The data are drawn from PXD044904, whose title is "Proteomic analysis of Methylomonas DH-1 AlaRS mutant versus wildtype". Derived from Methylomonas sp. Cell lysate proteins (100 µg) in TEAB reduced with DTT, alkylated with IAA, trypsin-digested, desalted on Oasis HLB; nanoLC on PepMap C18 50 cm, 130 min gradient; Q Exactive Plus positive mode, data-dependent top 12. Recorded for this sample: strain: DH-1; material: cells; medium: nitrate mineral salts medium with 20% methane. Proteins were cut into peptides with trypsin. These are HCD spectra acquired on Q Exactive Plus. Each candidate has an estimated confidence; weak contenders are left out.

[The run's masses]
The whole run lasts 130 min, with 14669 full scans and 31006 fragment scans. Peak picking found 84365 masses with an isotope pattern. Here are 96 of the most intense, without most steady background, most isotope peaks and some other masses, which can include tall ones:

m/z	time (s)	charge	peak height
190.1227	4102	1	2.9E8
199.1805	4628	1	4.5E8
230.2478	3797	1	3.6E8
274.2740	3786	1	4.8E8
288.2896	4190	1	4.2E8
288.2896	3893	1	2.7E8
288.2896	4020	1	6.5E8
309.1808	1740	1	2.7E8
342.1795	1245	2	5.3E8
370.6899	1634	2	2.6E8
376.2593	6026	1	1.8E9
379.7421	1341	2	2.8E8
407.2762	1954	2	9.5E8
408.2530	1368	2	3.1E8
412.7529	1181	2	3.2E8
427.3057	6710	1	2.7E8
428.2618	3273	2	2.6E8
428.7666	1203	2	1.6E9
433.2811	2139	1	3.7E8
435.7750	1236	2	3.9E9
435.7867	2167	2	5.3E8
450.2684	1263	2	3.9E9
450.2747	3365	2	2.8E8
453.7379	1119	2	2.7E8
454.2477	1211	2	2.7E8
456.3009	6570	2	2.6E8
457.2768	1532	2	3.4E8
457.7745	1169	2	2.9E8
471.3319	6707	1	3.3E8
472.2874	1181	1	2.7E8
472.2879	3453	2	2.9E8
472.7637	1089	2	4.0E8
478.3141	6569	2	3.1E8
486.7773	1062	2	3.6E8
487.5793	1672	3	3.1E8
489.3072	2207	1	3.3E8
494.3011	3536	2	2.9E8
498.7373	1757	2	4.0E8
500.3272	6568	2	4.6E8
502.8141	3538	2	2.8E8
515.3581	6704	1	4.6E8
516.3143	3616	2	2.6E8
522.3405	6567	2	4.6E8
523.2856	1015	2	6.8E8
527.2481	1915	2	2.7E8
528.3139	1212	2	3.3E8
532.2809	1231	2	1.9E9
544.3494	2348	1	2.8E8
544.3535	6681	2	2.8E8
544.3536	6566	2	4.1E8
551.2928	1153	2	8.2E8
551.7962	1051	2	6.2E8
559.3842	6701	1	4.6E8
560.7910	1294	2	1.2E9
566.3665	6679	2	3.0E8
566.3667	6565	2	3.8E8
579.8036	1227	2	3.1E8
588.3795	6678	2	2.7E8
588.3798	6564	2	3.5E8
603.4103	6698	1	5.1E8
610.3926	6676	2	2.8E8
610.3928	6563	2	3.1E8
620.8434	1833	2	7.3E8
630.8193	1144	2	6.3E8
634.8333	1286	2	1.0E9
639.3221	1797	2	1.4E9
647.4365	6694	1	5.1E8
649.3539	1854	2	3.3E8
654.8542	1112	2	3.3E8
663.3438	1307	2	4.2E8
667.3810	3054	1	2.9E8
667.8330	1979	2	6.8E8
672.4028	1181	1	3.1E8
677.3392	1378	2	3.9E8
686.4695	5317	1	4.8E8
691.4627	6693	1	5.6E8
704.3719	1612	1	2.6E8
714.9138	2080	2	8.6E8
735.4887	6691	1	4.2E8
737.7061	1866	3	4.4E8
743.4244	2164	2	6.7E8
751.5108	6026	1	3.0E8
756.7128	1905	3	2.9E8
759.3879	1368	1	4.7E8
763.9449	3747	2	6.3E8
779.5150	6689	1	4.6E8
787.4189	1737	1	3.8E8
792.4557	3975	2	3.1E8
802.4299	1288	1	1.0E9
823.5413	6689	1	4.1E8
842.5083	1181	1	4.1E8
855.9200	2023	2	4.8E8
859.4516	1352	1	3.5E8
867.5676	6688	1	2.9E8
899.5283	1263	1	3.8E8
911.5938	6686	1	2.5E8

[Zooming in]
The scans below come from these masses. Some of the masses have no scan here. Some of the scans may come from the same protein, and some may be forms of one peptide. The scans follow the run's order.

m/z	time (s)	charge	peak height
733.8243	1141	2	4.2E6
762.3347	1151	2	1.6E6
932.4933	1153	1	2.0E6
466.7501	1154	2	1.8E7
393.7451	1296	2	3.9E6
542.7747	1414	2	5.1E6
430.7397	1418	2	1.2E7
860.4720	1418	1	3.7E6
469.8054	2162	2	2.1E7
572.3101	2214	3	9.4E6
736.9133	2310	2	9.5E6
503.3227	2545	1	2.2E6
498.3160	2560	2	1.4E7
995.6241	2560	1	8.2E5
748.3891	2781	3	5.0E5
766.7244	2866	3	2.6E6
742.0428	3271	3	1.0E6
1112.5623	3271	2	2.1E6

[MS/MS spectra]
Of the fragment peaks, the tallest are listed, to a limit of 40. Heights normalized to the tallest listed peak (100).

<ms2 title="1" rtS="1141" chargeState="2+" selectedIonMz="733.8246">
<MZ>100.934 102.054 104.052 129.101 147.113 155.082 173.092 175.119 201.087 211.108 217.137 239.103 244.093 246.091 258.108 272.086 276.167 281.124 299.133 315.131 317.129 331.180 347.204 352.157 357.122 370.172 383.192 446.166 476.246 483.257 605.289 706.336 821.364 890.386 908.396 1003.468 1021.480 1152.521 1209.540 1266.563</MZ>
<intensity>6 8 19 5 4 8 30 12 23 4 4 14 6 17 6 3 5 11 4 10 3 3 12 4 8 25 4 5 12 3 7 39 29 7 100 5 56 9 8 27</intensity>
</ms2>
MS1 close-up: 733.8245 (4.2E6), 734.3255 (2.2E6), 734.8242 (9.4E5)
Peaks accounted for: y1 +R at 175.119; y2 +T at 276.167; y3 +A at 347.204; y4 +E at 476.246; y5 +E at 605.289; y6 +T at 706.336; y7 +D at 821.364; y8 +S at 908.396; y9 +L at 1021.480; y10 +M at 1152.521; y11 +G at 1209.540; y12 +G at 1266.563; b2 +AE at 201.087; b3 +G at 258.108; b4 +G at 315.131; b5 +M at 446.166; y8-H2O at 890.386; y9-H2O at 1003.468; a2 at 173.092; internal EGG at 244.093; internal GGM at 246.091; imm(E) at 102.054; imm(M) at 104.052
Top candidate: AEGGMLSDTEEATR
Match confidence: almost certain, 99%

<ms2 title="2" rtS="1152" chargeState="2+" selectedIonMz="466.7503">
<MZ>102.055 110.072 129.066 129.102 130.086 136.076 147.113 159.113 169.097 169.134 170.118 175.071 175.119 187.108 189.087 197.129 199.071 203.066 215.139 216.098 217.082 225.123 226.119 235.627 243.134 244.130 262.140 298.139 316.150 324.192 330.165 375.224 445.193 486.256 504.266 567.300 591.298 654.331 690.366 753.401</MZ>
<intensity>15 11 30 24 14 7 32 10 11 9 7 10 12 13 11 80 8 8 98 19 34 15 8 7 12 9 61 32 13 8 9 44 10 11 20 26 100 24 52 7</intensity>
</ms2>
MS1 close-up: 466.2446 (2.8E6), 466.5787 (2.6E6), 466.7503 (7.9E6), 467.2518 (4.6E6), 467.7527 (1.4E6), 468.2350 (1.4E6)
Peaks accounted for: y1 +K at 147.113; y2 +D at 262.140; y3 +L at 375.224; y4 +E at 504.266; y5 +S at 591.298; y6 +V at 690.366; b2 +EI at 243.134; y1-H2O at 129.102; y1-NH3 at 130.086; y2-H2O at 244.130; y4-H2O at 486.256; b2-H2O at 225.123; b3-H2O at 324.192; a1 at 102.055; a2 at 215.139; internal VS-CO at 159.113; internal VS-H2O at 169.097; internal VS at 187.108; internal SE-CO at 189.087; internal SE-H2O at 199.071; internal SE at 217.082; internal VSE-H2O at 298.139; internal VSE at 316.150; internal SEL at 330.165; internal SELD at 445.193
Top candidate: EIVSELDK
Match confidence: almost certain, 99%

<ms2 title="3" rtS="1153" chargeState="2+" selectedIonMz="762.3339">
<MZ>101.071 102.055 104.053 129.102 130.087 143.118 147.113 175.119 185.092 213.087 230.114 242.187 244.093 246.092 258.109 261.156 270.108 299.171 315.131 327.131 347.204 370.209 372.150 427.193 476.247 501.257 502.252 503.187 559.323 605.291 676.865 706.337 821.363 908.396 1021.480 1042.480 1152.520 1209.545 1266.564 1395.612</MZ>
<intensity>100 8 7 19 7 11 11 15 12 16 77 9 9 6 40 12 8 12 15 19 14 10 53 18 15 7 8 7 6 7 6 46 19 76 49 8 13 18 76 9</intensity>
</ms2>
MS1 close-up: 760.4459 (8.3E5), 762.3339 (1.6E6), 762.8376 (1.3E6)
Against scan 1, this peptide measures about 57.02 Da heavier. The peaks in common include that scan's y5, y6, y7, y8, y9, y10, y11 and y12. Moved by the same mass: that scan's b2 to 258.109, b3 to 315.131, b4 to 372.150, b5 to 503.187.
Peaks accounted for: y1 +R at 175.119; y3 +AT at 347.204; y4 +E at 476.247; y5 +E at 605.291; y6 +T at 706.337; y7 +D at 821.363; y8 +S at 908.396; y9 +L at 1021.480; y10 +M at 1152.520; y11 +G at 1209.545; y12 +G at 1266.564; y13 +E at 1395.612; b2 +[Carbamidomethyl]-AE at 258.109; b3 +G at 315.131; b4 +G at 372.150; b5 +M at 503.187; a1 at 101.071; a2 at 230.114; internal EGG at 244.093; internal GGM at 246.092; imm(E) at 102.055; imm(M) at 104.053
Top candidate: [Carbamidomethyl]-AEGGMLSDTEEATR
Match confidence: highly likely, 85%

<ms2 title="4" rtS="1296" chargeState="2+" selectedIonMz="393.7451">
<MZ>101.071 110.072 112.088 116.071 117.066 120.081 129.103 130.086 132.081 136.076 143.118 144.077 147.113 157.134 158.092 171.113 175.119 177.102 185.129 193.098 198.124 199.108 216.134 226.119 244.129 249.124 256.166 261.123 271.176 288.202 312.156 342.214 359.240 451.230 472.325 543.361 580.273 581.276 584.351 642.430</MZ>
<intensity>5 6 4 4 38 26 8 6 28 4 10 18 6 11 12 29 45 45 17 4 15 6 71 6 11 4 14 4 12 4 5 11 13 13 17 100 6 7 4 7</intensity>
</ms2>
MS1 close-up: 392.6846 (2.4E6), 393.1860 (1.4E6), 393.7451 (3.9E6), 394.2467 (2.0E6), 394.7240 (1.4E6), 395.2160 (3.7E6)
Peaks accounted for: y1 +R at 175.119; y2 +L at 288.202; y3 +A at 359.240; y4 +I at 472.325; y5 +A at 543.361; y6 +V at 642.430; b2 +[Carbamidomethyl]-SV at 244.129; y1-NH3 at 158.092; y2-NH3 at 271.176; y3-NH3 at 342.214; b2-H2O at 226.119; a1 at 117.066; a2 at 216.134; internal VA-CO at 143.118; internal AI-CO at 157.134; internal VA at 171.113; internal AI at 185.129; internal AIA at 256.166; imm(R-NH3) at 112.088
Top candidate: [Carbamidomethyl]-SVAIALR
Match confidence: highly likely, 85%

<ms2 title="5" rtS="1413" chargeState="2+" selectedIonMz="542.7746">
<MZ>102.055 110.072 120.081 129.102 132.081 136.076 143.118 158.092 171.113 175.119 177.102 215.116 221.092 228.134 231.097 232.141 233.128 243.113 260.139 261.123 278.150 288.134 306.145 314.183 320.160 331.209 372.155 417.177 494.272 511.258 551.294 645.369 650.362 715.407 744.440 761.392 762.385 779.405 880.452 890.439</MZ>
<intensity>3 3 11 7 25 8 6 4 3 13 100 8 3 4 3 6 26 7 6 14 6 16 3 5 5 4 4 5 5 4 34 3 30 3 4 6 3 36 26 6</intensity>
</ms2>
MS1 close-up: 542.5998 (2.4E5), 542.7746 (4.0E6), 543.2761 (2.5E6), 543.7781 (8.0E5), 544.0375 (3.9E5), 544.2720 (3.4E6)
Peaks accounted for: y1 +R at 175.119; y2 +G at 232.141; y3 +V at 331.209; y4 +Y at 494.272; y5 +G at 551.294; y6 +V at 650.362; y7 +E at 779.405; y8 +T at 880.452; b2 +[Carbamidomethyl]-FT at 306.145; y1-NH3 at 158.092; y2-NH3 at 215.116; y3-NH3 at 314.183; y7-H2O at 761.392; y7-NH3 at 762.385; b2-H2O at 288.134; b3-H2O at 417.177; a1 at 177.102; a2 at 278.150; internal GY at 221.092; internal TE at 231.097; internal VGY at 320.160; imm(E) at 102.055; imm(F) at 120.081; imm(Y) at 136.076
Top candidate: [Carbamidomethyl]-FTEVGYVGR
Match confidence: highly likely, 85%

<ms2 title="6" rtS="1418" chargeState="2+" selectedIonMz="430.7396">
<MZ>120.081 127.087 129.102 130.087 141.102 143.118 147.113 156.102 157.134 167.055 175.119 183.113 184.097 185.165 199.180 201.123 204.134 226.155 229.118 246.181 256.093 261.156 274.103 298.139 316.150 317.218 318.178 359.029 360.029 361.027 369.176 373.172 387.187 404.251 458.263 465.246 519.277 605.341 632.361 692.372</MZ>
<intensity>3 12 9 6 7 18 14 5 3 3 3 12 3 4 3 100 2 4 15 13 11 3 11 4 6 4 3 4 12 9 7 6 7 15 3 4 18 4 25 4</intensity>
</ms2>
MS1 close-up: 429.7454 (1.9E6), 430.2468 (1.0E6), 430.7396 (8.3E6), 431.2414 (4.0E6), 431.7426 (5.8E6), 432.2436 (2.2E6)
Peaks accounted for: y1 +K at 147.113; y2 +V at 246.181; y3 +A at 317.218; y4 +S at 404.251; y5 +D at 519.277; y6 +I at 632.361; b2 +DL at 229.118; y1-H2O at 129.102; y1-NH3 at 130.087; a2 at 201.123; internal DSA-H2O at 256.093; internal DSA at 274.103; internal IDS-H2O at 298.139; internal IDS at 316.150; internal DSAV at 373.172; internal IDSA at 387.187
Top candidate: DLIDSAVK
Match confidence: highly likely, 95%

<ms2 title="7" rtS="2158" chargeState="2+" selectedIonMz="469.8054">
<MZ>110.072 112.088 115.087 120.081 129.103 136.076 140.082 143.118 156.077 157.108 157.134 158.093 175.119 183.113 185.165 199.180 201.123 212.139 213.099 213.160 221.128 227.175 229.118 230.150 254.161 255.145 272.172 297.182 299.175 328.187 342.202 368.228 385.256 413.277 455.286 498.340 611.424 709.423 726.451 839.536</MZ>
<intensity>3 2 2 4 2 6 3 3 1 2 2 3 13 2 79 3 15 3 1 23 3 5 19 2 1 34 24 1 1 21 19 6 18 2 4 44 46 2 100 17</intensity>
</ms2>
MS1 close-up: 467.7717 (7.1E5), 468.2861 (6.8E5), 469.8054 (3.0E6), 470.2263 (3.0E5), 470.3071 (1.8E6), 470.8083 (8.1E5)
Peaks accounted for: y1 +R at 175.119; y2 +P at 272.172; y3 +L at 385.256; y4 +L at 498.340; y5 +I at 611.424; y6 +D at 726.451; y7 +L at 839.536; b2 +VL at 213.160; b3 +D at 328.187; y1-H2O at 157.108; y1-NH3 at 158.093; y2-H2O at 254.161; y2-NH3 at 255.145; y3-NH3 at 368.228; y6-NH3 at 709.423; a2 at 185.165; internal IL-CO at 199.180; internal LD-CO at 201.123; internal IL at 227.175; internal LD at 229.118; internal LDI at 342.202; internal LDIL at 455.286; imm(R-NH3) at 112.088
Top candidate: VLDILLPR
Match confidence: almost certain, 99%

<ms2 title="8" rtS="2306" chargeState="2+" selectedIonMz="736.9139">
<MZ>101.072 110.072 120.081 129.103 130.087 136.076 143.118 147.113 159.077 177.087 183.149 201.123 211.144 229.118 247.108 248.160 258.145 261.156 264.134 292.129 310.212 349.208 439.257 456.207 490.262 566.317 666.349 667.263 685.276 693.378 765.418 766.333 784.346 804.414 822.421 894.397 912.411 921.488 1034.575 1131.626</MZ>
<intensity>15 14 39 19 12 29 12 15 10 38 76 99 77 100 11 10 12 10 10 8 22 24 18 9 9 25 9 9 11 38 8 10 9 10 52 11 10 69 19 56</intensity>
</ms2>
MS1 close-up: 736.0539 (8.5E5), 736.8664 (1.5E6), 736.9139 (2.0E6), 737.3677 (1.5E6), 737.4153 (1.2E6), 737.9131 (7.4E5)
Peaks accounted for: y1 +K at 147.113; y2 +T at 248.160; y3 +T at 349.208; y7 at 693.378; y8 +E at 822.421; y9 +V at 921.488; y10 +L at 1034.575; y11 +P at 1131.626; y11++ at 566.317; b2 +DL at 229.118; b4 +LP at 439.257; y1-H2O at 129.103; y1-NH3 at 130.087; y8-H2O at 804.414; a2 at 201.123; internal LP-CO at 183.149; internal LP at 211.144; internal PLV at 310.212
Top candidate: DLLPLVEGSTVTTK
Match confidence: almost certain, 99%

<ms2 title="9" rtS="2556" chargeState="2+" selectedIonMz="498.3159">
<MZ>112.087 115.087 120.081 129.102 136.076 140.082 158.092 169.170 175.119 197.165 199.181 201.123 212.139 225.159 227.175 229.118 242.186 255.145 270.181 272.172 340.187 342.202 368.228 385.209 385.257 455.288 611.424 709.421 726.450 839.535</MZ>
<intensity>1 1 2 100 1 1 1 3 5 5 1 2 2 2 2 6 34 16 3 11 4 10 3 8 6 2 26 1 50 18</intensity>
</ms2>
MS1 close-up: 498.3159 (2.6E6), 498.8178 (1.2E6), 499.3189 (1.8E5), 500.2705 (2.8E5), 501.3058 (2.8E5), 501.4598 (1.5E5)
Compared with scan 7, the neutral mass is about 57.02 Da heavier. Recurring here: scan 7's y1, y2, y3, y5, y6 and y7. Shifted by that mass: scan 7's b2 to 270.181, b3 to 385.209.
Peaks accounted for: y1 +R at 175.119; y2 +P at 272.172; y3 +L at 385.257; y5 +IL at 611.424; y6 +D at 726.450; y7 +L at 839.535; b2 +[Carbamidomethyl]-VL at 270.181; b3 +D at 385.209; y1-NH3 at 158.092; y2-NH3 at 255.145; y3-NH3 at 368.228; y6-NH3 at 709.421; a1 at 129.102; a2 at 242.186; internal IL-CO at 199.181; internal LD-CO at 201.123; internal IL at 227.175; internal LD at 229.118; internal LDI at 342.202; internal LDIL at 455.288; imm(R-NH3) at 112.087
Top candidate: [Carbamidomethyl]-VLDILLPR
Match confidence: highly likely, 85%

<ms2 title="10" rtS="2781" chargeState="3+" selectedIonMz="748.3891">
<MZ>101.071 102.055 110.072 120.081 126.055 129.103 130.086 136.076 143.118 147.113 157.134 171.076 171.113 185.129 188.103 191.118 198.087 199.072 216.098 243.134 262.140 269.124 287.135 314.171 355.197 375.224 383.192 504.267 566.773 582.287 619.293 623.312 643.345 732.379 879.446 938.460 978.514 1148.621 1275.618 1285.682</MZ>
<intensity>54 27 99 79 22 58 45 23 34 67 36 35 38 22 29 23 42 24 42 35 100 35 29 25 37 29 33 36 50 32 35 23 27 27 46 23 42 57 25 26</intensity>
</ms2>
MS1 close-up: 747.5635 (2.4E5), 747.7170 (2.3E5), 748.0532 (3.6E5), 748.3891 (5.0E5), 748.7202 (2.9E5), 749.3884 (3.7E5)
Peaks accounted for: y1 +K at 147.113; y2 +D at 262.140; y3 +I at 375.224; y4 +E at 504.267; y5 +D at 619.293; y6 +L at 732.379; y7 +F at 879.446; y8 +V at 978.514; y10 +GI at 1148.621; y11 +H at 1285.682; y11++ at 643.345; b2 +QS at 216.098; b3 +A at 287.135; y1-H2O at 129.103; y1-NH3 at 130.086; b2-H2O at 198.087; b2-NH3 at 199.072; b3-H2O at 269.124; b4-NH3 at 383.192; b6-H2O at 582.287; b9-H2O at 938.460; b11-H2O++ at 566.773; b12-H2O++ at 623.312; a1 at 101.071; a2 at 188.103; internal AV-CO at 143.118; internal AL-CO at 157.134; internal AV at 171.113; internal AL at 185.129; internal LE at 243.134; internal ALE at 314.171; imm(E) at 102.055; imm(H) at 110.072; imm(F) at 120.081
Top candidate: QSALEAVEQHGIVFLDEIDK with an M+2 precursor
Match confidence: almost certain, 99%

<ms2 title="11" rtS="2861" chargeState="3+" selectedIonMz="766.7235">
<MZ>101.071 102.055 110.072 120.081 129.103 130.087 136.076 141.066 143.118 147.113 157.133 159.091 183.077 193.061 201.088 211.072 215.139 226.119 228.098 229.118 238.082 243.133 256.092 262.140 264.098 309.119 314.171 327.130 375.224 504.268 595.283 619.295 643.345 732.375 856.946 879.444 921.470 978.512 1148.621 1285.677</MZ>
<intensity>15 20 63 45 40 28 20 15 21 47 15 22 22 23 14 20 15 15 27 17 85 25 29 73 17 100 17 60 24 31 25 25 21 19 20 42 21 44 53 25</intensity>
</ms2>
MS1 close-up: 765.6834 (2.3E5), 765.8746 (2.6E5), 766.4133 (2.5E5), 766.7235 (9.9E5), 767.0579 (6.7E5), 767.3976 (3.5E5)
Peaks accounted for: y1 +K at 147.113; y2 +D at 262.140; y3 +I at 375.224; y4 +E at 504.268; y5 +D at 619.295; y6 +L at 732.375; y7 +F at 879.444; y8 +V at 978.512; y10 +GI at 1148.621; y11 +H at 1285.677; y11++ at 643.345; y15++ at 856.946; y16++ +E at 921.470; y1-H2O at 129.103; y1-NH3 at 130.087; b2-NH3 at 256.092; b3-NH3 at 327.130; b11-H2O++ at 595.283; internal EA-H2O at 183.077; internal EA at 201.088; internal LE-CO at 215.139; internal VE at 229.118; internal LE at 243.133; internal ALE at 314.171; imm(Q) at 101.071; imm(E) at 102.055; imm(H) at 110.072; imm(F) at 120.081
Top candidate: [Carbamyl]-QTALEAVEQHGIVFLDEIDK
Match confidence: more likely than not, 65%

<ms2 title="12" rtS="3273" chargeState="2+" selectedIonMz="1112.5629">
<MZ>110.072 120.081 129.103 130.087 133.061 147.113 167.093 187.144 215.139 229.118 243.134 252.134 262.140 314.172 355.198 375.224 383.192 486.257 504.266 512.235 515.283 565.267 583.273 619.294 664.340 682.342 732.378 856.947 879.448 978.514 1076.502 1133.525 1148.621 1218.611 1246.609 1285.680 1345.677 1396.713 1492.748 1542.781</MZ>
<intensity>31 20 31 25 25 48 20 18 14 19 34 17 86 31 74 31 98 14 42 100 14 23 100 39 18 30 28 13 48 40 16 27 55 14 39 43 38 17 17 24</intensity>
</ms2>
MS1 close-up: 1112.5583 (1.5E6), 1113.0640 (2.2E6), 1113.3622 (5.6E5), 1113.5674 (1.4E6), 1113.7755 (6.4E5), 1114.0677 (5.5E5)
Peaks accounted for: y1 +K at 147.113; y2 +D at 262.140; y3 +I at 375.224; y4 +E at 504.266; y5 +D at 619.294; y6 +L at 732.378; y7 +F at 879.448; y8 +V at 978.514; y10 +GI at 1148.621; y11 +H at 1285.680; y13 +EQ at 1542.781; y15++ +AV at 856.947; b4 at 383.192; b5 +E at 512.235; b6 +A at 583.273; b7 +V at 682.342; b10 +EQH at 1076.502; b11 +G at 1133.525; b12 +I at 1246.609; b13 +V at 1345.677; b14 +F at 1492.748; y1-H2O at 129.103; y1-NH3 at 130.087; y4-H2O at 486.257; y12-NH3 at 1396.713; b6-H2O at 565.267; a4 at 355.198; a12 at 1218.611; internal LE-CO at 215.139; internal VE at 229.118; internal LE at 243.134; internal ALE at 314.172; imm(H) at 110.072; imm(F) at 120.081
Top candidate: [Gln->pyro-Glu]-QSALEAVEQHGIVFLDEIDK
Match confidence: almost certain, 99%

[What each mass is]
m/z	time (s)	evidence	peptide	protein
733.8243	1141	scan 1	AEGGMLSDTEEATR	hslU
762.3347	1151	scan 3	[Carbamidomethyl]-AEGGMLSDTEEATR	hslU
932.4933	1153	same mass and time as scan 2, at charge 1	EIVSELDK	hslU
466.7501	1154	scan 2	EIVSELDK	hslU
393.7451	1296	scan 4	[Carbamidomethyl]-SVAIALR	hslU
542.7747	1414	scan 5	[Carbamidomethyl]-FTEVGYVGR	hslU
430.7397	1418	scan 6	DLIDSAVK	hslU
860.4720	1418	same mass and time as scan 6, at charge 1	DLIDSAVK	hslU
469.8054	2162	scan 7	VLDILLPR	hslU
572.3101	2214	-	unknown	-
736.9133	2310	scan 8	DLLPLVEGSTVTTK	hslU
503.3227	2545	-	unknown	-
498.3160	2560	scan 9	[Carbamidomethyl]-VLDILLPR	hslU
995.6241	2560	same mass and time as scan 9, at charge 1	[Carbamidomethyl]-VLDILLPR	hslU
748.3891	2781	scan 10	QSALEAVEQHGIVFLDEIDK with an M+2 precursor	hslU
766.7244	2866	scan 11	[Carbamyl]-QTALEAVEQHGIVFLDEIDK (uncertain)	a variant or close relative of hslU, if the peptide is right
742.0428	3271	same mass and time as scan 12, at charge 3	[Gln->pyro-Glu]-QSALEAVEQHGIVFLDEIDK	hslU
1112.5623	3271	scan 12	[Gln->pyro-Glu]-QSALEAVEQHGIVFLDEIDK	hslU

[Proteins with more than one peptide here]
- Scans 1, 2, 3, 4, 5, 6, 7, 8, 9, 10 and 12: 8 peptides of ATP-dependent protease ATPase subunit HslU (hslU, A0A177NB64, Methylomonas koyamae). These scans cover residues 8-15, 26-32, 86-94, 102-109, 131-152, 237-256 and 276-289 of its 439 residues. Scan 11 may belong here too.